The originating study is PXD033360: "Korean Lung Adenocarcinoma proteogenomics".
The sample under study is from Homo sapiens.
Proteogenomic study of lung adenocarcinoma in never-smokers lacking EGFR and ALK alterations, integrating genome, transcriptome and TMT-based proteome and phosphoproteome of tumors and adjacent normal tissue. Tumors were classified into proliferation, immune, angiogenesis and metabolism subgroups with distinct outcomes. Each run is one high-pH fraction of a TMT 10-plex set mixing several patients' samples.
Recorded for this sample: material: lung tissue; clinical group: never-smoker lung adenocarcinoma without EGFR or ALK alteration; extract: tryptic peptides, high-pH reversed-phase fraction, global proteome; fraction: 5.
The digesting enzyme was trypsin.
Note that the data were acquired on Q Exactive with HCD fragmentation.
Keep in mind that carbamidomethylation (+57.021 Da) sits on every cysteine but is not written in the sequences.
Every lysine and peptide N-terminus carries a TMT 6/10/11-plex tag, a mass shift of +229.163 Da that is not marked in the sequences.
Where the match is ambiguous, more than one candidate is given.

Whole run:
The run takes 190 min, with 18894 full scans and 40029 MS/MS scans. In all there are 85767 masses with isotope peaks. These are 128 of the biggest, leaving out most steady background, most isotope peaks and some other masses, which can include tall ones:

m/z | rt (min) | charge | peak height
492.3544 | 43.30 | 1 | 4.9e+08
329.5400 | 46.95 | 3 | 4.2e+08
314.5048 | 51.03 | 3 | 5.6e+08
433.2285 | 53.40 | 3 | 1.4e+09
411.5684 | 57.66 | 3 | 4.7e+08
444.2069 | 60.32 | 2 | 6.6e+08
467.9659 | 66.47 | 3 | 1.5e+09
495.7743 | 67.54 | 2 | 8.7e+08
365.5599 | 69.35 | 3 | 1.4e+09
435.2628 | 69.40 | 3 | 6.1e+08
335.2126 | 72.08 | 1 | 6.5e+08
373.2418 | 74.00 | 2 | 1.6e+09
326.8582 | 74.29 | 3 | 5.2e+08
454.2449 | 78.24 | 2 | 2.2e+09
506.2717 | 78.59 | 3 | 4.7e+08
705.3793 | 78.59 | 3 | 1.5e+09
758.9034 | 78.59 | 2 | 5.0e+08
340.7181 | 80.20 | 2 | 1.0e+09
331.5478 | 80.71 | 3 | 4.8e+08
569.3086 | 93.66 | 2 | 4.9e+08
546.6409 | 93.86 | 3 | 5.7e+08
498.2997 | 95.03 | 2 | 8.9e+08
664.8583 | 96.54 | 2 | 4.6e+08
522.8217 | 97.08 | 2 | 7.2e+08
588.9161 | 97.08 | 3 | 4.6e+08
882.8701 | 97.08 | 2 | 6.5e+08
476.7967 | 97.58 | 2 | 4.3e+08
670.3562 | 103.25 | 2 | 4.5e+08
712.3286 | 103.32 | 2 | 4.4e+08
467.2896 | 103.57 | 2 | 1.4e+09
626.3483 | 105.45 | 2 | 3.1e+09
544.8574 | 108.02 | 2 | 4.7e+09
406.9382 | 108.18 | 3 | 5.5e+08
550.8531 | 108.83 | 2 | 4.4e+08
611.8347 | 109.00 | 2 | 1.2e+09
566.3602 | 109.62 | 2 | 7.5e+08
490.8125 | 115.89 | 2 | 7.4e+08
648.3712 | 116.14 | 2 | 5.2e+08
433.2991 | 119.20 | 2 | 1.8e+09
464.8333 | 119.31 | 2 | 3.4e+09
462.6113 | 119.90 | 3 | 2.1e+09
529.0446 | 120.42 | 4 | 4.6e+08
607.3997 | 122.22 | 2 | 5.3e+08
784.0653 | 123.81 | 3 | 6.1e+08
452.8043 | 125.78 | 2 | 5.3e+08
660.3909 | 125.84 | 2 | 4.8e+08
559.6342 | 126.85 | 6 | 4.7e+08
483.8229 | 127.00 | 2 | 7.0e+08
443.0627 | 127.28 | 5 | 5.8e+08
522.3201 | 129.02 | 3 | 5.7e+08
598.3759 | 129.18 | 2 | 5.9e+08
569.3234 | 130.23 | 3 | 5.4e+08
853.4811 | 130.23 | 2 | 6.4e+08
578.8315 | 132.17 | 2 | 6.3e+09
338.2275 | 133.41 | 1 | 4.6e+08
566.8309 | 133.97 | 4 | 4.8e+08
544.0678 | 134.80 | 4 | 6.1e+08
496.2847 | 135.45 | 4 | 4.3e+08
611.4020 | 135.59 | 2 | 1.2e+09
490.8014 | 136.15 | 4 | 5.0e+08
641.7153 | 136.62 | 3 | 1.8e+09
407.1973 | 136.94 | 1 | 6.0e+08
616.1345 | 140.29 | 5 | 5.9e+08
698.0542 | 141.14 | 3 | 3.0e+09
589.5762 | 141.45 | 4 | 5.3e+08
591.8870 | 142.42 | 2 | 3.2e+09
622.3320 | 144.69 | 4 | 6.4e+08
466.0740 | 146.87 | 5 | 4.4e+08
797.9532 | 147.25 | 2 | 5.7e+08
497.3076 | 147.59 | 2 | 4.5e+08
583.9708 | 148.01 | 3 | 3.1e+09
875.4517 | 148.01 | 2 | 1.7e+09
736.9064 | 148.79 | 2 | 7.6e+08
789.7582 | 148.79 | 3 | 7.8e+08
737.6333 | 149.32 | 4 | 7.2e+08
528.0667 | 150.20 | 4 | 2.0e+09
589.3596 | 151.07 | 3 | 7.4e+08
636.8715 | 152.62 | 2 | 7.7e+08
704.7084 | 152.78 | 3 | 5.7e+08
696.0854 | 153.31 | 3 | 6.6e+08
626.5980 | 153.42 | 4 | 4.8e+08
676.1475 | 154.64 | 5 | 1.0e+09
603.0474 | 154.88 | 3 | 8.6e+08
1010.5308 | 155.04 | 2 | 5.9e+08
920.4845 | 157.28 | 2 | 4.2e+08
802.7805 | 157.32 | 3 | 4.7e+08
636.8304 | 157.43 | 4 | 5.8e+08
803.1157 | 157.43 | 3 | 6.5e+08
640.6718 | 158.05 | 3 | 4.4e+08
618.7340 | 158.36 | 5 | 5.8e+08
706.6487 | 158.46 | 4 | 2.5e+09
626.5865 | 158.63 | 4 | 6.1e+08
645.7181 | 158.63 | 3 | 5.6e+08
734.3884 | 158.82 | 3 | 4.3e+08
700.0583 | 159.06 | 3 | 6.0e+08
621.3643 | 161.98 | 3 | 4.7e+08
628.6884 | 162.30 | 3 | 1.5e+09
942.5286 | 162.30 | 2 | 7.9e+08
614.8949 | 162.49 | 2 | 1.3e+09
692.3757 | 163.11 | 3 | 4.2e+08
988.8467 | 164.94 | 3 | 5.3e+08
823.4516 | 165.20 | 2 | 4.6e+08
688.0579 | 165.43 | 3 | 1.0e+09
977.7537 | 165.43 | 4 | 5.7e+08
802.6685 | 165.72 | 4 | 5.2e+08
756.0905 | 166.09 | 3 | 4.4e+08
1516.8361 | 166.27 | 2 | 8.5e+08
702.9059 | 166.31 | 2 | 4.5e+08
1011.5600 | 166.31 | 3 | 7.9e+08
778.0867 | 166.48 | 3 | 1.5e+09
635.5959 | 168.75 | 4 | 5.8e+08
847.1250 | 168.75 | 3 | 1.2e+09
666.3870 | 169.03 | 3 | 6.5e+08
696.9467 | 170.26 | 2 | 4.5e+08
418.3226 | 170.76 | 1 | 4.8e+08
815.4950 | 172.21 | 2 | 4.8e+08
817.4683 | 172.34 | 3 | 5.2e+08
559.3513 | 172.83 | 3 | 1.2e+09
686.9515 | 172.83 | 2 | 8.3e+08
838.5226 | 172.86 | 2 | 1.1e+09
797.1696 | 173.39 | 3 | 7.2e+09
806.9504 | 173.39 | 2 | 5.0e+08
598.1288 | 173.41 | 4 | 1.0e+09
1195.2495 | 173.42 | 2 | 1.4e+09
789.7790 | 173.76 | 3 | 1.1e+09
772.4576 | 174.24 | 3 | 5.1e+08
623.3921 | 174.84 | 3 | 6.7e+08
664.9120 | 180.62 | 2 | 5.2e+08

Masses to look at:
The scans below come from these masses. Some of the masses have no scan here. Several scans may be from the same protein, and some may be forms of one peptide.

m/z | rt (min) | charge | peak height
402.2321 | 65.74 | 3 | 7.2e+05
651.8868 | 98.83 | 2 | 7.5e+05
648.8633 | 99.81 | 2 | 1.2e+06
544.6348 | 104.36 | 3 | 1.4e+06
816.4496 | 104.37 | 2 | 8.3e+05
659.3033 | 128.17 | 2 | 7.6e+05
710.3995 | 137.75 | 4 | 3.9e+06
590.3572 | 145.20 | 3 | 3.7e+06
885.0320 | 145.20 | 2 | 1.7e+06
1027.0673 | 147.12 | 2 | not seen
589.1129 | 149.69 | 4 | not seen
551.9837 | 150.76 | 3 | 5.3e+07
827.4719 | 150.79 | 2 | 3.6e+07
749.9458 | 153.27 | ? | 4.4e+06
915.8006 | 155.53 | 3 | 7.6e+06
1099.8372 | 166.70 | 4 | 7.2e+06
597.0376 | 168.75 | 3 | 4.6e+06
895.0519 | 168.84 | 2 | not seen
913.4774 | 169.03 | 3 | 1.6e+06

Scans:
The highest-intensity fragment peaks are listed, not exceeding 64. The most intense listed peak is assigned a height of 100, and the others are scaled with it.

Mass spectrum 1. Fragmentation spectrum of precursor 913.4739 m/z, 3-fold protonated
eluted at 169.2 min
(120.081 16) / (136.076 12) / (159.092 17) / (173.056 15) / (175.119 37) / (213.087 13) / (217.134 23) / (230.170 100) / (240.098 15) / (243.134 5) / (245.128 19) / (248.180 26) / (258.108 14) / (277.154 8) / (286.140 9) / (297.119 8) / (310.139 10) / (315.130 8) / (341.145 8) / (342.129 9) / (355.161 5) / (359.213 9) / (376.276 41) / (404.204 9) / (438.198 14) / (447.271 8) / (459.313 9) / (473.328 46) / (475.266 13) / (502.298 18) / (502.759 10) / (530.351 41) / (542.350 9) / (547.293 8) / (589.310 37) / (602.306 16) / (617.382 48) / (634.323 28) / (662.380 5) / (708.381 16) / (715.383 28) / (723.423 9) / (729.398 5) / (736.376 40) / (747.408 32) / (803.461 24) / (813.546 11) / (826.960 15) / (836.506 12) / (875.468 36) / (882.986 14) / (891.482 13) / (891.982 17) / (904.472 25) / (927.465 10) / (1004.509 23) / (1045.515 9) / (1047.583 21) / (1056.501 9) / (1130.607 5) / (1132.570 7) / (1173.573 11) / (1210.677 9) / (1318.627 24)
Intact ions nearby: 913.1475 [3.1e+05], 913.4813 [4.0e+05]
Best candidate: ETSSLQEQADILYM[Oxidation]LYTMK [70%]; else ETSSLQEQADILYMLYTM[Oxidation]K [30%]
The doubt is over which residue is modified.
Labelled peaks (best match): 136.08 [immonium Y]; 230.17 [intact tag]; 359.21 [b1]; 376.28 [y1]; 547.29 [b3]; 634.32 [b4]; 729.40 [b5-H2O]; 747.41 [b5]; 875.47 [b6]; 1004.51 [b7]; 1130.61 [y7-CH4SO]; 1132.57 [b8]; 1318.63 [b10]

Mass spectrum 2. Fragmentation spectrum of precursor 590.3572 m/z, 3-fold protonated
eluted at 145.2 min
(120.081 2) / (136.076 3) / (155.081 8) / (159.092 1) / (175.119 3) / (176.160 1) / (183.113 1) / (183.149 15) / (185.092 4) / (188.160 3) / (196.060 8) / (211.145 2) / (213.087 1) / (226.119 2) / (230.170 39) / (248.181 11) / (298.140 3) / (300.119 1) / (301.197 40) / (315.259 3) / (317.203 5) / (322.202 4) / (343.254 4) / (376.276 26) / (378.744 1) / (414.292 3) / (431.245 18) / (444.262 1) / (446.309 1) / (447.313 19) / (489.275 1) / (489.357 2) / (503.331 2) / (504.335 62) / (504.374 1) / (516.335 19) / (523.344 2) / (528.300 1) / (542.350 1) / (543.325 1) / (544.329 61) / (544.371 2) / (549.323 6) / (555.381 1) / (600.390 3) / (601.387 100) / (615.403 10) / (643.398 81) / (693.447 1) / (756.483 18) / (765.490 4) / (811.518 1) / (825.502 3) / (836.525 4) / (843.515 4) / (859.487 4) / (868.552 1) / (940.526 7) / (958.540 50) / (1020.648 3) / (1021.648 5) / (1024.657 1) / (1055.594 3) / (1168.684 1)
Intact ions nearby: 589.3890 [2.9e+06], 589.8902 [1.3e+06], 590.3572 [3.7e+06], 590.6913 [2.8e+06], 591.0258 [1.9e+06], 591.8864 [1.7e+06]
Best candidate: SNLVISDPIPGAK [99%]
Labelled peaks: 155.08 [internal-PG]; 183.15 [internal-PI-CO]; 185.09 [internal-DP-CO]; 211.15 [internal-PI]; 213.09 [internal-DP]; 226.12 [internal-PGA]; 230.17 [intact tag]; 300.12 [internal-SDP]; 301.20 [y4++]; 317.20 [b1]; 376.28 [y1]; 431.25 [b2]; 447.31 [y2]; 504.34 [y3]; 516.34 [a3]; 544.33 [b3]; 601.39 [y4]; 615.40 [a4]; 643.40 [b4]; 756.48 [b5]; 811.52 [y6]; 825.50 [b6-H2O]; 843.52 [b6]; 940.53 [b7-H2O]; 958.54 [b7]; 1055.59 [b8]; 1168.68 [b9]

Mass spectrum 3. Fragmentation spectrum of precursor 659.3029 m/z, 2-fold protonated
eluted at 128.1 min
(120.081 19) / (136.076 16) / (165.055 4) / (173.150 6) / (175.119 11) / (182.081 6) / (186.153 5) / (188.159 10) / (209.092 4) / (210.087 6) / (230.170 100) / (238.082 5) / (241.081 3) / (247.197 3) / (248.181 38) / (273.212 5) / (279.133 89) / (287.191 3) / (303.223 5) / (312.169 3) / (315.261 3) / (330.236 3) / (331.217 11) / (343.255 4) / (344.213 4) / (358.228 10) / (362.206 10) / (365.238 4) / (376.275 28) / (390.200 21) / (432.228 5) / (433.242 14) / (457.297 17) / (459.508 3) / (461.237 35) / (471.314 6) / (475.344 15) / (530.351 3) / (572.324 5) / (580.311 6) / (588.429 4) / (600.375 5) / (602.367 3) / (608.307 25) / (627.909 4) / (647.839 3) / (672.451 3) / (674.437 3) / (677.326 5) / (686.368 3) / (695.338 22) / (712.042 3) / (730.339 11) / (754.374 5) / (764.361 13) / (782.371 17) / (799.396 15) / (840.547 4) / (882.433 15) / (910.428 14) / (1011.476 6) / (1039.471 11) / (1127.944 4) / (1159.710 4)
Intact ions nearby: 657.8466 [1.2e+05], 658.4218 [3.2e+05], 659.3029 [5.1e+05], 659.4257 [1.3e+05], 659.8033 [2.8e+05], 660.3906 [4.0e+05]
Best candidate: CAFSSQEPY [99%]
Labelled peaks: 120.08 [immonium F]; 136.08 [immonium Y]; 182.08 [y1]; 230.17 [intact tag]; 279.13 [y2]; 362.21 [a1]; 390.20 [b1]; 433.24 [a2]; 461.24 [b2]; 580.31 [a3]; 608.31 [b3]; 677.33 [b4-H2O]; 695.34 [b4]; 754.37 [a5]; 764.36 [b5-H2O]; 782.37 [b5]; 882.43 [a6]; 910.43 [b6]; 1011.48 [a7]; 1039.47 [b7]

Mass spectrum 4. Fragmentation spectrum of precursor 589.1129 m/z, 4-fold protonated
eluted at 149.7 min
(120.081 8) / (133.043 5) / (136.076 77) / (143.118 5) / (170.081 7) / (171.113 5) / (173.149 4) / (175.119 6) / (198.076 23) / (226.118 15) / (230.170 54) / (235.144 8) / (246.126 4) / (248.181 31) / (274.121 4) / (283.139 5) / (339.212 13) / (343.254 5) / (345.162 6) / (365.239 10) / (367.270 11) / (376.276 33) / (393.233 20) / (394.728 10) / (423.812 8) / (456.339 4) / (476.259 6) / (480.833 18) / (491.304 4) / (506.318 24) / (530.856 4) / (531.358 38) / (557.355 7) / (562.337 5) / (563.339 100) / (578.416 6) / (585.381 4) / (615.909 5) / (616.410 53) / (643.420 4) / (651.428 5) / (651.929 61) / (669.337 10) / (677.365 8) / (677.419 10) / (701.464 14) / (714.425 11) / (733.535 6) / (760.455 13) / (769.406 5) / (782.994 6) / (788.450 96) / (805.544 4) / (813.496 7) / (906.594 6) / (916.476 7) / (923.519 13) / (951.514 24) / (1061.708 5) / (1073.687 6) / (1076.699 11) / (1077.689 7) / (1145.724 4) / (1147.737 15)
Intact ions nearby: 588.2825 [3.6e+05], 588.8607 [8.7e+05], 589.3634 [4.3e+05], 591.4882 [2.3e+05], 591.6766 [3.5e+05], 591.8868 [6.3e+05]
Best candidate: YLGPQYVAGITNLKK at M+1 [99%]
Labelled peaks: 136.08 [immonium Y]; 143.12 [internal-LG-CO]; 171.11 [internal-LG]; 226.12 [internal-PQ]; 230.17 [intact tag]; 283.14 [internal-GPQ]; 365.24 [a1]; 367.27 [y2++]; 376.28 [y1]; 393.23 [b1]; 423.81 [y3++]; 480.83 [y4++]; 506.32 [b2]; 531.36 [y5++]; 563.34 [b3]; 616.41 [y7++]; 643.42 [y8-NH3++]; 651.93 [y8++]; 701.46 [y9++]; 733.54 [y2]; 760.46 [a5]; 782.99 [y10++]; 788.45 [b5]; 923.52 [a6]; 951.51 [b6]; 1061.71 [y5]

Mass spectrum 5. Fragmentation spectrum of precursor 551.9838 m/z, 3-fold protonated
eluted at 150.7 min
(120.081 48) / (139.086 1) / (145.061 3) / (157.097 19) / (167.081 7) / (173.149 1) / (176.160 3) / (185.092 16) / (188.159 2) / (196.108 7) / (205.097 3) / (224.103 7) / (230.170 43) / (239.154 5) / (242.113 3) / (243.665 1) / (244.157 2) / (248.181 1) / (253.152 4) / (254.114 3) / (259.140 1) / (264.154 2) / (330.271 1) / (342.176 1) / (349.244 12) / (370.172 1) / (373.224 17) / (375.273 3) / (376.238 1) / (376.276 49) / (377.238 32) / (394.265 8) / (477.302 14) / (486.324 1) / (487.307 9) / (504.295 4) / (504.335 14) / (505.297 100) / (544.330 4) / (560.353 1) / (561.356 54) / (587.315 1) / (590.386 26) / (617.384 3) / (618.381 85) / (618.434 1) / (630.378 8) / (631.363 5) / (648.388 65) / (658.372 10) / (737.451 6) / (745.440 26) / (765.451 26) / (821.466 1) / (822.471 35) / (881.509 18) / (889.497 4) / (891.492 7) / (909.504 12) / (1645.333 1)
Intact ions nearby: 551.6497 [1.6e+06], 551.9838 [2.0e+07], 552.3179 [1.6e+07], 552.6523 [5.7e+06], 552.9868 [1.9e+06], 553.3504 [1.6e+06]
Best candidate: FQLFGSPSGQK [99%]
Labelled peaks: 120.08 [immonium F]; 145.06 [internal-GS]; 157.10 [internal-SP-CO]; 167.08 [internal-SP-H2O]; 185.09 [internal-SP]; 205.10 [internal-FG]; 224.10 [internal-GSP-H2O]; 230.17 [intact tag]; 242.11 [internal-GSP]; 244.16 [y2-NH3++]; 349.24 [a1]; 370.17 [internal-PSGQ]; 373.22 [y5++]; 376.28 [y1]; 377.24 [b1]; 477.30 [a2]; 486.32 [y2-H2O]; 487.31 [y2-NH3]; 504.34 [y2]; 505.30 [b2]; 544.33 [y3-NH3]; 561.36 [y3]; 590.39 [a3]; 618.38 [b3]; 630.38 [y4-H2O]; 631.36 [y4-NH3]; 648.39 [y4]; 737.45 [a4]; 745.44 [y5]; 765.45 [b4]; 822.47 [b5]; 881.51 [a6]; 889.50 [y7]; 891.49 [b6-H2O]; 909.50 [b6]

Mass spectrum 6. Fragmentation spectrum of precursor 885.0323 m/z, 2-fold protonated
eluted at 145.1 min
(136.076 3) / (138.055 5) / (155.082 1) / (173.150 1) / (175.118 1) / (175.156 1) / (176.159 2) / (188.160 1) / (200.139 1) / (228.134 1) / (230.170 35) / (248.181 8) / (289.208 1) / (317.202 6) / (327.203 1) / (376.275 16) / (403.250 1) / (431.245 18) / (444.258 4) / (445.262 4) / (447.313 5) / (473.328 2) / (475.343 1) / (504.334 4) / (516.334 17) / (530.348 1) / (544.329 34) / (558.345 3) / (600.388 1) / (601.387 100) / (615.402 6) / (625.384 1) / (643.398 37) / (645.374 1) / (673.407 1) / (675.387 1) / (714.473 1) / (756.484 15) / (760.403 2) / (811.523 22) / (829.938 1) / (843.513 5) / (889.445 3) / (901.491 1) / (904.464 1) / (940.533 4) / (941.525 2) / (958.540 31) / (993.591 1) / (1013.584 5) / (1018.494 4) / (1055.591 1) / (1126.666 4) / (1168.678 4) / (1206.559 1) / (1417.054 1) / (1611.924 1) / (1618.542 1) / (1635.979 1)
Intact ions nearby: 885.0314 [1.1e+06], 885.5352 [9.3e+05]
The same neutral mass as scan 2, at another charge and at about the same time. Shared peaks include that scan's b7, b8, b9, y1, y2, y3, y4 and y6.
Best candidate: SNLVISDPIPGAK [99%]
Labelled peaks: 155.08 [internal-PG]; 200.14 [internal-NL-CO]; 228.13 [internal-NL]; 230.17 [intact tag]; 289.21 [a1]; 317.20 [b1]; 327.20 [internal-NLV]; 376.28 [y1]; 403.25 [a2]; 431.25 [b2]; 447.31 [y2]; 504.33 [y3]; 516.33 [a3]; 544.33 [b3]; 601.39 [y4]; 615.40 [a4]; 625.38 [b4-H2O]; 643.40 [b4]; 714.47 [y5]; 756.48 [b5]; 811.52 [y6]; 843.51 [b6]; 940.53 [b7-H2O]; 958.54 [b7]; 1013.58 [y8]; 1055.59 [b8]; 1126.67 [y9]; 1168.68 [b9]

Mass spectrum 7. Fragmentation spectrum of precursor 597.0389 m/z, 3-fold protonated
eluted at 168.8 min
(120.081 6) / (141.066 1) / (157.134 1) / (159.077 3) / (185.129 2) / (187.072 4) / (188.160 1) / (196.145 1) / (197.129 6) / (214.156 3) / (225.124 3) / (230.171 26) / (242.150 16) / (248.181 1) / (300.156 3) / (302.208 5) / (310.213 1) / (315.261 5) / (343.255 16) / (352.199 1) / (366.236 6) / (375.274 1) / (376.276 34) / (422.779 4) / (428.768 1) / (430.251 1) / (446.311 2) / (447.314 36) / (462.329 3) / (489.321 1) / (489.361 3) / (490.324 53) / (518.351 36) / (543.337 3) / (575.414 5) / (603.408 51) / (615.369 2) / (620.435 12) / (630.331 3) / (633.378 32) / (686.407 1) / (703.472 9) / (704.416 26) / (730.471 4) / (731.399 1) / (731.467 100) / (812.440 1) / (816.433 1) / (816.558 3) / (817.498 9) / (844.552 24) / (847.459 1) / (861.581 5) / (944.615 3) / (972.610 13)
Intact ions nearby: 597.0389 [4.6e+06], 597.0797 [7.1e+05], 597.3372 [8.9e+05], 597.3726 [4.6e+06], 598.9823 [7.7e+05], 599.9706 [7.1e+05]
Best candidate: LFLQLQLADAAK [99%]
Labelled peaks: 120.08 [immonium F]; 157.13 [internal-LA-CO]; 159.08 [internal-AD-CO]; 185.13 [internal-LA]; 187.07 [internal-AD]; 214.16 [internal-LQ-CO]; 230.17 [intact tag]; 242.15 [internal-LQ]; 300.16 [internal-LAD]; 315.26 [a1]; 343.26 [b1]; 376.28 [y1]; 447.31 [y2]; 462.33 [a2]; 490.32 [b2]; 518.35 [y3]; 575.41 [a3]; 603.41 [b3]; 615.37 [y4-H2O]; 633.38 [y4]; 686.41 [y5-H2O]; 703.47 [a4]; 704.42 [y5]; 731.47 [b4]; 816.56 [a5]; 817.50 [y6]; 844.55 [b5]; 944.62 [a6]; 972.61 [b6]

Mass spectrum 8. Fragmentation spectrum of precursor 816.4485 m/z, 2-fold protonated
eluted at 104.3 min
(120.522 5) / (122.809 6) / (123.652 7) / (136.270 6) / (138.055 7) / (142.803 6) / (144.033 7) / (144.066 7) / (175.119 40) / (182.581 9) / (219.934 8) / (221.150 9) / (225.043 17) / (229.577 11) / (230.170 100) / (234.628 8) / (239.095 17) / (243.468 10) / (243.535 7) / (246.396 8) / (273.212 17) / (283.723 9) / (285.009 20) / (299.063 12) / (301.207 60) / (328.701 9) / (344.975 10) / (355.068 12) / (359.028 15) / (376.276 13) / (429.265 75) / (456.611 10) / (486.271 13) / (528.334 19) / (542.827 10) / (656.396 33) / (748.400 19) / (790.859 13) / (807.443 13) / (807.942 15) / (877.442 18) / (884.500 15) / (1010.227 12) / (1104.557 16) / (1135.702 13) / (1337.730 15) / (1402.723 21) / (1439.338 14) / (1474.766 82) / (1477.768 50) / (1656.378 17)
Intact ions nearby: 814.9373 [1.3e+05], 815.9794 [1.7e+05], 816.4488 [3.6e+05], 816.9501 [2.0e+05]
Best candidate: AQVQVESQLSSAR [99%]
Labelled peaks: 175.12 [y1]; 230.17 [intact tag]; 273.21 [a1]; 301.21 [b1]; 429.27 [b2]; 528.33 [b3]; 656.40 [b4]; 748.40 [y7]; 807.44 [precursor-H2O++]; 807.94 [precursor-NH3++]; 877.44 [y8]; 884.50 [b6]; 1104.56 [y10]

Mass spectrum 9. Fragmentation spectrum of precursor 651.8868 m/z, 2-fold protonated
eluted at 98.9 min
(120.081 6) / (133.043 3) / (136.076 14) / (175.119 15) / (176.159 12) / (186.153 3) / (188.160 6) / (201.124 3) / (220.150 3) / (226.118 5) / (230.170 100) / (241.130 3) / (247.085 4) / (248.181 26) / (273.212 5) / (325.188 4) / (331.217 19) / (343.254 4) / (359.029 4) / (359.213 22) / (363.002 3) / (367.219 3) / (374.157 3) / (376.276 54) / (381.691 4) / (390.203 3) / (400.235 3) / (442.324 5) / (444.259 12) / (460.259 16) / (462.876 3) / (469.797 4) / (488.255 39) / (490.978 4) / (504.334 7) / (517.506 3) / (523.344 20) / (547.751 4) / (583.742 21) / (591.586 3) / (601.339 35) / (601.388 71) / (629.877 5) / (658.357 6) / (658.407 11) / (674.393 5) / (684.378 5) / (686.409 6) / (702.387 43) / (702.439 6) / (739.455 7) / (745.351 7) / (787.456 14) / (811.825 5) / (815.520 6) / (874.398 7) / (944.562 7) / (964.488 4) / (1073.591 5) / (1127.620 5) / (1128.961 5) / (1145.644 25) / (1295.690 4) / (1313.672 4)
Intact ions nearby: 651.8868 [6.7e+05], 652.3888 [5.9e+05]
Best candidate: EELTPQK [99%]
Labelled peaks: 226.12 [internal-PQ]; 230.17 [intact tag]; 331.22 [a1]; 359.21 [b1]; 376.28 [y1]; 460.26 [a2]; 488.26 [b2]; 504.33 [y2]; 601.34 [b3]; 601.39 [y3]; 674.39 [a4]; 684.38 [b4-H2O]; 702.39 [b4]; 702.44 [y4]; 815.52 [y5]; 944.56 [y6]

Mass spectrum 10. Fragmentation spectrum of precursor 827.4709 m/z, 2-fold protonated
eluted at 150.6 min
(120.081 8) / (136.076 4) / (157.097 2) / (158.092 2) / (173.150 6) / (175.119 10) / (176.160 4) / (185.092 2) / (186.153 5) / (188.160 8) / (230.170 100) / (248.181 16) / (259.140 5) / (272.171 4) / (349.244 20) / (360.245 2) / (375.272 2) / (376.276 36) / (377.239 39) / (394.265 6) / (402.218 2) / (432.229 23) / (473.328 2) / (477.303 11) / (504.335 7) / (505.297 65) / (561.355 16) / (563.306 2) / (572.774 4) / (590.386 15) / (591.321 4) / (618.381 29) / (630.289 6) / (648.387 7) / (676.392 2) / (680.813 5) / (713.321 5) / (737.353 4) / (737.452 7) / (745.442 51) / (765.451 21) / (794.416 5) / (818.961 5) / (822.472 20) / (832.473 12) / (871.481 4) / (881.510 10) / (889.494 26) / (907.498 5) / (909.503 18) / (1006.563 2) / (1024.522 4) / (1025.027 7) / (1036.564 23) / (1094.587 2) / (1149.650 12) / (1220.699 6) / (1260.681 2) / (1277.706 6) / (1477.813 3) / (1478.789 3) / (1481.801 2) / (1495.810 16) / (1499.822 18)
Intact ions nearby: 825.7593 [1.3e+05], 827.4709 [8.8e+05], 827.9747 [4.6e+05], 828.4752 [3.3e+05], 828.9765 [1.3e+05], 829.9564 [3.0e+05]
Same neutral mass as scan 5, at another charge and at about the same time. Recurring here: that scan's b5, b6, y1, y2, y3, y4, y5 and y7.
Best candidate: FQLFGSPSGQK [99%]
Labelled peaks: 120.08 [immonium F]; 157.10 [internal-SP-CO]; 185.09 [internal-SP]; 230.17 [intact tag]; 349.24 [a1]; 376.28 [y1]; 377.24 [b1]; 477.30 [a2]; 504.34 [y2]; 505.30 [b2]; 561.36 [y3]; 590.39 [a3]; 618.38 [b3]; 648.39 [y4]; 737.45 [a4]; 745.44 [y5]; 765.45 [b4]; 818.96 [precursor-NH3++]; 822.47 [b5]; 832.47 [y6]; 871.48 [y7-H2O]; 881.51 [a6]; 889.49 [y7]; 909.50 [b6]; 1006.56 [b7]; 1036.56 [y8]; 1149.65 [y9]; 1277.71 [y10]

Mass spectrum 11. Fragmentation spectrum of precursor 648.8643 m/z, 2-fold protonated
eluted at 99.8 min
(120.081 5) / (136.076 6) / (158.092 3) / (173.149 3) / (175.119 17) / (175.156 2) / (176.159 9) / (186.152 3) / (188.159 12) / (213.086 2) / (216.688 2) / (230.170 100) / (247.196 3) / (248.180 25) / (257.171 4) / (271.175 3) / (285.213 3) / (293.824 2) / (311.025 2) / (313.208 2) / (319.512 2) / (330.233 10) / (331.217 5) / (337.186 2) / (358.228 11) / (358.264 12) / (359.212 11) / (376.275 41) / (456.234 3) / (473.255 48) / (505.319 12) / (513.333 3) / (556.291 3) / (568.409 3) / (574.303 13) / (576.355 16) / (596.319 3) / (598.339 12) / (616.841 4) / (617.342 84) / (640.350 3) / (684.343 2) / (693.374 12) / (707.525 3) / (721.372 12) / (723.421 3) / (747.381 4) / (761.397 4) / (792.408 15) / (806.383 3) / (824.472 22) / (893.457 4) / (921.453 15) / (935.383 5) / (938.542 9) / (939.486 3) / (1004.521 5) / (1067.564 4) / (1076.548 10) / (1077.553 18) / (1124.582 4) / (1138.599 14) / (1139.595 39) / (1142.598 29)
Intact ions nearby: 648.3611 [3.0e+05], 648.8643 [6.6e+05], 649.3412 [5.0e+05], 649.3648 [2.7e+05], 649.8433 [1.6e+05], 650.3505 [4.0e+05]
Best candidate: QDTFAEK [99%]
Labelled peaks: 120.08 [immonium F]; 230.17 [intact tag]; 330.23 [a1]; 358.23 [b1]; 358.26 [y1-H2O]; 376.28 [y1]; 456.23 [b2-NH3]; 473.26 [b2]; 505.32 [y2]; 556.29 [b3-H2O]; 574.30 [b3]; 576.36 [y3]; 640.35 [precursor-NH3++]; 693.37 [a4]; 721.37 [b4]; 723.42 [y4]; 792.41 [b5]; 824.47 [y5]; 893.46 [a6]; 921.45 [b6]

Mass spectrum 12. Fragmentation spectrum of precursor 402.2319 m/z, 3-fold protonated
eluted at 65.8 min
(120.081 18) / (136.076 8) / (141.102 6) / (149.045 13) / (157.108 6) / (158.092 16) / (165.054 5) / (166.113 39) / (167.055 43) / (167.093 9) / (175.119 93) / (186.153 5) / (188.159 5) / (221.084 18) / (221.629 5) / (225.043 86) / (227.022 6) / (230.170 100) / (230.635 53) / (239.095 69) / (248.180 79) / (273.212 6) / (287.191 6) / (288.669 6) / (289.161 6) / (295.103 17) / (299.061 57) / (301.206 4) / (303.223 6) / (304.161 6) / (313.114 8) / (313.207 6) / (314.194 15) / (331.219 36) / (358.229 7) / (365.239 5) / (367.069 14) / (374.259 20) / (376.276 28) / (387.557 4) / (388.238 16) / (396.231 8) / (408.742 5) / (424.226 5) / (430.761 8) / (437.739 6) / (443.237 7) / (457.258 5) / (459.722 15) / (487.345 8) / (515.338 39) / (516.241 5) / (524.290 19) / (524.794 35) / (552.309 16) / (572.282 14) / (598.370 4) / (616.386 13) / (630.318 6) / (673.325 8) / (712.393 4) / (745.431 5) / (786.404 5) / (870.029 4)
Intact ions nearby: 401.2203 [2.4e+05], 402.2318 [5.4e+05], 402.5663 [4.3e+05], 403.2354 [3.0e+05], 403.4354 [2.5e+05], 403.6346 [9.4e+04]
Best candidate: TALTEERR [99%]
Labelled peaks: 157.11 [y1-H2O]; 158.09 [y1-NH3]; 166.11 [y2++]; 175.12 [y1]; 221.63 [y3-H2O++]; 230.17 [intact tag]; 230.64 [y3++]; 303.22 [a1]; 313.21 [y2-H2O]; 314.19 [y2-NH3]; 331.22 [b1]; 374.26 [a2]; 396.23 [precursor-H2O+++]; 437.74 [y7++]; 443.24 [y3-NH3]; 487.35 [a3]; 515.34 [b3]; 516.24 [internal-TEER]; 572.28 [y4-NH3]; 598.37 [b4-H2O]; 616.39 [b4]; 673.33 [y5-NH3]; 745.43 [b5]; 786.40 [y6-NH3]

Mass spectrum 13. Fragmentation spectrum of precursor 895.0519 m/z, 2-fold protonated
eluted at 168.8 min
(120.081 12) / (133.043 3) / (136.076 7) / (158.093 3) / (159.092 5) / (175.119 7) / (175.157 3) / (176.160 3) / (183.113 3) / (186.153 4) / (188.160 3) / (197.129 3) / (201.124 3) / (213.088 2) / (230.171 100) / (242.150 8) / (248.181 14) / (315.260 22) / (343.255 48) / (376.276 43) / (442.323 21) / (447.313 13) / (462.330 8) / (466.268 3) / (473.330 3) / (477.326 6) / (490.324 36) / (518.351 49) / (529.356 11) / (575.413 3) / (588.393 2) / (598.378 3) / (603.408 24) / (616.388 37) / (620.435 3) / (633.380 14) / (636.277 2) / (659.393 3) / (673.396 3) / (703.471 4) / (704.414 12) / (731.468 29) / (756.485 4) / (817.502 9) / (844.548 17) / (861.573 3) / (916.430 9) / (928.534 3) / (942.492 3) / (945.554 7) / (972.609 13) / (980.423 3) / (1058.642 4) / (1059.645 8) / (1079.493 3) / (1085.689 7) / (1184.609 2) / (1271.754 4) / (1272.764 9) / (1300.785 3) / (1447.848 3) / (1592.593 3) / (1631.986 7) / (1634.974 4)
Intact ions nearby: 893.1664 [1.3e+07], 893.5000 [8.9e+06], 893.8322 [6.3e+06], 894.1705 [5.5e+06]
Same neutral mass as scan 7, at another charge and at about the same time. Recurring here: scan 7's b5, b6, y1, y2, y3, y4, y5 and y6.
Best candidate: LFLQLQLADAAK [99%]
Labelled peaks: 120.08 [immonium F]; 230.17 [intact tag]; 242.15 [internal-LQ]; 315.26 [a1]; 343.26 [b1]; 376.28 [y1]; 447.31 [y2]; 462.33 [a2]; 490.32 [b2]; 518.35 [y3]; 575.41 [a3]; 603.41 [b3]; 633.38 [y4]; 703.47 [a4]; 704.41 [y5]; 731.47 [b4]; 817.50 [y6]; 844.55 [b5]; 928.53 [y7-NH3]; 945.55 [y7]; 972.61 [b6]; 1058.64 [y8]; 1085.69 [b7]; 1271.75 [b9]

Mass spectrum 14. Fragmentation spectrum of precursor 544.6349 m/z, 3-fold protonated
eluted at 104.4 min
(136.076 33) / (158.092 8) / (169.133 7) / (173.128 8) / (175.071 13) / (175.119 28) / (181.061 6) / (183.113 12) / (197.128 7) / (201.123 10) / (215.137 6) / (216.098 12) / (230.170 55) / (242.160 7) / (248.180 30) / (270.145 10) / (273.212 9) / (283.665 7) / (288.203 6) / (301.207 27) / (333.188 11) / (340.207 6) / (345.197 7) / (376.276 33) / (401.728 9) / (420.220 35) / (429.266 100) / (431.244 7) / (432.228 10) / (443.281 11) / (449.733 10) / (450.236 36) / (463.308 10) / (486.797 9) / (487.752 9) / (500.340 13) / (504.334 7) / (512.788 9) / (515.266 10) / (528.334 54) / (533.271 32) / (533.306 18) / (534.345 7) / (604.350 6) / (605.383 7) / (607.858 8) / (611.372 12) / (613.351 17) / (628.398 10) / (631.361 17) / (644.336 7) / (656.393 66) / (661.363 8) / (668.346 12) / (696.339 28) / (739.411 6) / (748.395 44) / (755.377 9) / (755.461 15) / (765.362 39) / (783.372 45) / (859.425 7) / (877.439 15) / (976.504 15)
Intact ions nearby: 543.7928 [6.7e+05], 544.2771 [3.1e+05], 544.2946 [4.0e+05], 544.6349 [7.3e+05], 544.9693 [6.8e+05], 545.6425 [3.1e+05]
Same neutral mass as scan 8, at another charge and at about the same time. Shared peaks include scan 8's b1, b2, b3, b4, y1, y7 and y8.
Best candidate: AQVQVESQLSSAR [99%]
Labelled peaks: 158.09 [y1-NH3]; 173.13 [internal-LS-CO]; 175.07 [internal-SS]; 175.12 [y1]; 183.11 [internal-LS-H2O]; 201.12 [internal-LS]; 216.10 [internal-SQ]; 230.17 [intact tag]; 273.21 [a1]; 301.21 [b1]; 333.19 [y3]; 420.22 [y4]; 429.27 [b2]; 500.34 [a3]; 528.33 [b3]; 533.31 [y5]; 628.40 [a4]; 644.34 [y6-NH3]; 656.39 [b4]; 661.36 [y6]; 748.40 [y7]; 755.46 [b5]; 859.43 [y8-H2O]; 877.44 [y8]; 976.50 [y9]

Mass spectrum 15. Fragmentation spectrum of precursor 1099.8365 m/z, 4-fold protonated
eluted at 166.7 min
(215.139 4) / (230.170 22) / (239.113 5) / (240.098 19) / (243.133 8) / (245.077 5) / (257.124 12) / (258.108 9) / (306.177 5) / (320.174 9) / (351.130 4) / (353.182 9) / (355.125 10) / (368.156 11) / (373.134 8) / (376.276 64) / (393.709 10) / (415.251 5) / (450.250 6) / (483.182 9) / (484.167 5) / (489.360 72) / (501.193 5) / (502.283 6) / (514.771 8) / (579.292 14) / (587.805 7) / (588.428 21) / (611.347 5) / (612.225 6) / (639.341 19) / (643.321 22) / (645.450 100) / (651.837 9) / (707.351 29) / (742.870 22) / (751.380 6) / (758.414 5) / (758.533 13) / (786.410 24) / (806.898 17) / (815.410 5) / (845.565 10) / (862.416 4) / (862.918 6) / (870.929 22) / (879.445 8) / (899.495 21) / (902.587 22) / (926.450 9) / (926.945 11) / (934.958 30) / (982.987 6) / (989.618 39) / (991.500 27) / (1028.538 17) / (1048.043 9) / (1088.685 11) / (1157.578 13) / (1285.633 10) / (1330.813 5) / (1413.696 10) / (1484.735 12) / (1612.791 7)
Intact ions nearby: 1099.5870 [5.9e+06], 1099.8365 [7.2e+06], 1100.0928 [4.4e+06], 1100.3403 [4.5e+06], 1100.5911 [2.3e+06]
Best candidate: ANSHFIEEQQAQQQLIVEQQDEQLELVSGSIGVLK at M+2 [90%]
Labelled peaks: 215.14 [internal-IE-CO]; 230.17 [intact tag]; 240.10 [internal-EQ-H2O]; 243.13 [internal-IE]; 245.08 [internal-DE]; 257.12 [internal-QQ]; 258.11 [internal-EQ]; 320.17 [b4++]; 355.13 [internal-QDE-H2O]; 373.13 [internal-QDE]; 376.28 [y1]; 393.71 [b5++]; 415.25 [b2]; 450.25 [b6++]; 489.36 [y2]; 501.19 [internal-EQQD]; 502.28 [b3]; 514.77 [b7++]; 579.29 [b8++]; 588.43 [y3]; 611.35 [a4]; 639.34 [b4]; 643.32 [b9++]; 645.45 [y4]; 707.35 [b10++]; 742.87 [b11++]; 758.41 [a5]; 758.53 [y5]; 786.41 [b5]; 806.90 [b12++]; 845.57 [y6]; 862.42 [b13-NH3++]; 862.92 [b13-NH3++ isotope]; 870.93 [b13++]; 899.50 [b6]; 902.59 [y7]; 926.45 [b14-NH3++]; 926.95 [b14-NH3++ isotope]; 934.96 [b14++]; 982.99 [b15-NH3++]; 989.62 [y8]; 991.50 [b15++]; 1028.54 [b7]; 1048.04 [b16++]; 1088.69 [y9]; 1157.58 [b8]; 1285.63 [b9]; 1330.81 [y11]; 1413.70 [b10]; 1484.74 [b11]; 1612.79 [b12]

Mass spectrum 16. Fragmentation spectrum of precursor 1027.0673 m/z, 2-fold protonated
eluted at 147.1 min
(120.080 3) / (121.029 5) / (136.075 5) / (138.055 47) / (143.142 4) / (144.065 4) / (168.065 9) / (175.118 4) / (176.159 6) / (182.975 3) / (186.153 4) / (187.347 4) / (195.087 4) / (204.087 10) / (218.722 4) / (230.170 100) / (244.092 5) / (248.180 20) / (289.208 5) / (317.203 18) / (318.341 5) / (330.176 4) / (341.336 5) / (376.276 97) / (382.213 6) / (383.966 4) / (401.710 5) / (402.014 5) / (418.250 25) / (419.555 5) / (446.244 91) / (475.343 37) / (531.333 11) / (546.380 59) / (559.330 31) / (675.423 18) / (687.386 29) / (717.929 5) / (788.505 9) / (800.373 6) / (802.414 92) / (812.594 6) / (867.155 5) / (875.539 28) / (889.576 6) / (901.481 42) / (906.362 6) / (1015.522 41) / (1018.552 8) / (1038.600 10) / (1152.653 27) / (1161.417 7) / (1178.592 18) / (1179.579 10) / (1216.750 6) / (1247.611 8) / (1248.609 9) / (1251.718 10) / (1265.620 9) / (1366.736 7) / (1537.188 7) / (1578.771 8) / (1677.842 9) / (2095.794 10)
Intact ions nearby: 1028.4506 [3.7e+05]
Best candidate: SEIQDVNYSLEAVK [99%]
Labelled peaks: 136.08 [immonium Y]; 230.17 [intact tag]; 244.09 [internal-QD]; 289.21 [a1]; 317.20 [b1]; 376.28 [y1]; 418.25 [a2]; 446.24 [b2]; 475.34 [y2]; 531.33 [a3]; 546.38 [y3]; 559.33 [b3]; 675.42 [y4]; 687.39 [b4]; 788.51 [y5]; 802.41 [b5]; 875.54 [y6]; 901.48 [b6]; 1015.52 [b7]; 1018.55 [precursor-NH3++]; 1038.60 [y7]; 1152.65 [y8]; 1178.59 [b8]; 1247.61 [b9-H2O]; 1248.61 [b9-H2O isotope]; 1251.72 [y9]; 1265.62 [b9]; 1366.74 [y10]; 1578.77 [b12]; 1677.84 [b13]

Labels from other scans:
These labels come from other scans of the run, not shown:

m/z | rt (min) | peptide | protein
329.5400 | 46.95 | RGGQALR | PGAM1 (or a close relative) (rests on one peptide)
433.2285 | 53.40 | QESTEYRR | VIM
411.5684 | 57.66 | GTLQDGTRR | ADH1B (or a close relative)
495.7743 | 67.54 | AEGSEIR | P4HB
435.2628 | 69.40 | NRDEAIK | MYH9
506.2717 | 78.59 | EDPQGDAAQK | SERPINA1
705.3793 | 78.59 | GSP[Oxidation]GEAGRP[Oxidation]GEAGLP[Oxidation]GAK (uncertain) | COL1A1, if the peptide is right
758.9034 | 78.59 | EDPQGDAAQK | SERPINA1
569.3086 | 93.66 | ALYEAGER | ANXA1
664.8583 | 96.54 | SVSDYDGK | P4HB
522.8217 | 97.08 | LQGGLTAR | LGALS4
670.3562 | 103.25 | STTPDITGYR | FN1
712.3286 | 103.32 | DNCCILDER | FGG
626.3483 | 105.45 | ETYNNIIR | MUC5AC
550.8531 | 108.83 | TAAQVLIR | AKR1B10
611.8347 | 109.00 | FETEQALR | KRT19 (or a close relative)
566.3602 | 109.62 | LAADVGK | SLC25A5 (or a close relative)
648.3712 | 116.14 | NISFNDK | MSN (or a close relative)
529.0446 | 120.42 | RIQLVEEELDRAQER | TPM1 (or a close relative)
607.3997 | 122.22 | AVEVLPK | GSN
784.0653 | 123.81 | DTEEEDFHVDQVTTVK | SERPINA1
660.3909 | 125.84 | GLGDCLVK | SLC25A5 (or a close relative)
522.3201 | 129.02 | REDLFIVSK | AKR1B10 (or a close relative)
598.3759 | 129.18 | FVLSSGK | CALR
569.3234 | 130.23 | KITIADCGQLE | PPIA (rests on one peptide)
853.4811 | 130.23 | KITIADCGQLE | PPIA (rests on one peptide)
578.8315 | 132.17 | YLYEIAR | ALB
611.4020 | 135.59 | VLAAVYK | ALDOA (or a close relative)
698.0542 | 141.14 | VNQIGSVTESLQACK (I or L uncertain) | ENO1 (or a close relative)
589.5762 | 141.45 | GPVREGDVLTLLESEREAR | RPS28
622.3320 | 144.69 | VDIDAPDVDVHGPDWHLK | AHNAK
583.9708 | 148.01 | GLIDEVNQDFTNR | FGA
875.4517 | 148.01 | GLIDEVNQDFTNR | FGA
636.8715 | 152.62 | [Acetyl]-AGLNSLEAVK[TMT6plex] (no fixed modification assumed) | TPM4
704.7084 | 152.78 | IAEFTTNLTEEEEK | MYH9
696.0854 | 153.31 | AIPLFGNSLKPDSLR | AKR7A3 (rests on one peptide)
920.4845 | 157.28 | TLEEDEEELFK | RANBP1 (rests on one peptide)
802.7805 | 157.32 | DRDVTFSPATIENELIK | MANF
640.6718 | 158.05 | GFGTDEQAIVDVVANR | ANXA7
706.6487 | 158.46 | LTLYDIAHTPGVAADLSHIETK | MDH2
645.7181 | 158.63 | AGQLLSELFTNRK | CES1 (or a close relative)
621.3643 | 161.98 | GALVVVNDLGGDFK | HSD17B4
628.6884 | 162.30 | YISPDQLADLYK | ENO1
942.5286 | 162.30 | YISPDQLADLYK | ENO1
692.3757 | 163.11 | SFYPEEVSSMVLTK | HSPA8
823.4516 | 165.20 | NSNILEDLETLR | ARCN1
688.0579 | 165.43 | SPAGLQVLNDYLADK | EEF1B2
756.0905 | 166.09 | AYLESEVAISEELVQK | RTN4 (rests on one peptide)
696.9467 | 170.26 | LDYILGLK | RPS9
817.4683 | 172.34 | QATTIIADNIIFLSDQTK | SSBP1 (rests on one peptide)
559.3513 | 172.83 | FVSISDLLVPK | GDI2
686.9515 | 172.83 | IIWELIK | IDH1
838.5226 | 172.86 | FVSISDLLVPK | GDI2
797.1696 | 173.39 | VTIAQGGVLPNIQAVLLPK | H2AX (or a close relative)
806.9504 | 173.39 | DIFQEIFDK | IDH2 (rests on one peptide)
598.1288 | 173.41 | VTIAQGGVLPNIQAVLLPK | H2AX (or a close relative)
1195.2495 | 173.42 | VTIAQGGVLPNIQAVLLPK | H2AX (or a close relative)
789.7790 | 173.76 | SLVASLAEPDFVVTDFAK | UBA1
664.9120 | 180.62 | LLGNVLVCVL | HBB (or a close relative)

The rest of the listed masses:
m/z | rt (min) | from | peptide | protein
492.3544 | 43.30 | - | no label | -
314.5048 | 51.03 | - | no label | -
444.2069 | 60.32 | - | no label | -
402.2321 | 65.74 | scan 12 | TALTEERR | BAIAP2
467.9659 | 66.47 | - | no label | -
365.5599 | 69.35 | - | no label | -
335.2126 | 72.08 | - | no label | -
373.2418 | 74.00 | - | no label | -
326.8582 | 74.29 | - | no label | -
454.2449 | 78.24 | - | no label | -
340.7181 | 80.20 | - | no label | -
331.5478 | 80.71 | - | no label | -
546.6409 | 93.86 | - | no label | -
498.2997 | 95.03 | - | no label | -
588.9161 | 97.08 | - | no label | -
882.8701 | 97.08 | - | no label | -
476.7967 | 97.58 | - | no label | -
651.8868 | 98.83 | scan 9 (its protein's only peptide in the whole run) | EELTPQK | IL32 (rests on one peptide)
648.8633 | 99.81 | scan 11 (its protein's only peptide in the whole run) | QDTFAEK | VPS13A (rests on one peptide)
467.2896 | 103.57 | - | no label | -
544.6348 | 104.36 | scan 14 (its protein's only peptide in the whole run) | AQVQVESQLSSAR | TXNDC11 (rests on one peptide)
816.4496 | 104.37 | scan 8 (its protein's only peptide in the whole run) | AQVQVESQLSSAR | TXNDC11 (rests on one peptide)
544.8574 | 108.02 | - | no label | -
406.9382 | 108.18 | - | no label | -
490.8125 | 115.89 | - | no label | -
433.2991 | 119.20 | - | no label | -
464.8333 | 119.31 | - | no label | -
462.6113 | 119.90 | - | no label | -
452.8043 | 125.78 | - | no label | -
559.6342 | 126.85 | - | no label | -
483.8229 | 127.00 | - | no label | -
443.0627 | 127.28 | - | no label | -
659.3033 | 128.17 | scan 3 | CAFSSQEPY | LTF
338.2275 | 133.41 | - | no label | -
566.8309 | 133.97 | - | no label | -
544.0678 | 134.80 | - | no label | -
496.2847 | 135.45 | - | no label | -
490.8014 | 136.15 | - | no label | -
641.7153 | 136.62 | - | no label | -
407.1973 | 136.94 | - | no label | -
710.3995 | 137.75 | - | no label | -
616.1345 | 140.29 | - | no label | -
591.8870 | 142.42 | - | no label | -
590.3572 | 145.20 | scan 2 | SNLVISDPIPGAK | BAIAP2
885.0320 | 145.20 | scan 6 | SNLVISDPIPGAK | BAIAP2
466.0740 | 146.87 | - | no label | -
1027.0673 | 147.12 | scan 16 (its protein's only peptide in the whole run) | SEIQDVNYSLEAVK | TRIM4 (rests on one peptide)
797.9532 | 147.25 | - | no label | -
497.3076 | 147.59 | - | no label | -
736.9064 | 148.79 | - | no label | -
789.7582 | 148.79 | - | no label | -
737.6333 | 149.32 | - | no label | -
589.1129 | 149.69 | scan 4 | YLGPQYVAGITNLKK at M+1 | LTF
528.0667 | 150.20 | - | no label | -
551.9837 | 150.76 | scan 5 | FQLFGSPSGQK | LTF
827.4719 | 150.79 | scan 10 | FQLFGSPSGQK | LTF
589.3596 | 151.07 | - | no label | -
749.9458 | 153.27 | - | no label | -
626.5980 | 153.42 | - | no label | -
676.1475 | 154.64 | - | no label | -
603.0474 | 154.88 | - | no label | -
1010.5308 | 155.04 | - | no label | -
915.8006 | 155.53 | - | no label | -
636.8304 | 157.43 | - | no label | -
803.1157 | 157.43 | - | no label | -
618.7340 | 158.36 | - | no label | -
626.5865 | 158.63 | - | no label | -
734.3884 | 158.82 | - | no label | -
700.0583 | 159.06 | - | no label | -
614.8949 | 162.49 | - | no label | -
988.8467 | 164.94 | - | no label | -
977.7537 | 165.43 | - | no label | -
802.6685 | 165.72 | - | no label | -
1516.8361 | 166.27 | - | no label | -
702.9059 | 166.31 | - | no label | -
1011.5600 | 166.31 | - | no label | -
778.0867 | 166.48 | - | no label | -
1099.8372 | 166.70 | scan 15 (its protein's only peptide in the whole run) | ANSHFIEEQQAQQQLIVEQQDEQLELVSGSIGVLK at M+2 | STX6 (rests on one peptide)
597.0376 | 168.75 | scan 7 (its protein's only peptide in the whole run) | LFLQLQLADAAK | DTYMK (rests on one peptide)
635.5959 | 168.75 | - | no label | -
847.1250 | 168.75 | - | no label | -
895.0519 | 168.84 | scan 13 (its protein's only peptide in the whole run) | LFLQLQLADAAK | DTYMK (rests on one peptide)
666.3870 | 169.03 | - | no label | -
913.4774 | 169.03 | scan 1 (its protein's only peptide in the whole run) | ETSSLQEQADILYM[Oxidation]LYTMK (site uncertain) | PHKA1 (rests on one peptide)
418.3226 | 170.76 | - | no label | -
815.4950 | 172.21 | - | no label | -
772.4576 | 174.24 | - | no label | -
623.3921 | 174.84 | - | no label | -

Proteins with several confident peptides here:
- Scans 2, 6 and 12: 2 peptides of BAR/IMD domain-containing adapter protein 2 (BAIAP2, Q9UQB8). These scans cover residues 185-192 and 263-275 of its 552 residues.
- Scans 3, 4, 5 and 10: 3 peptides of Lactotransferrin (LTF, P02788). These scans cover residues 200-208, 305-315 and 681-695 of its 710 residues.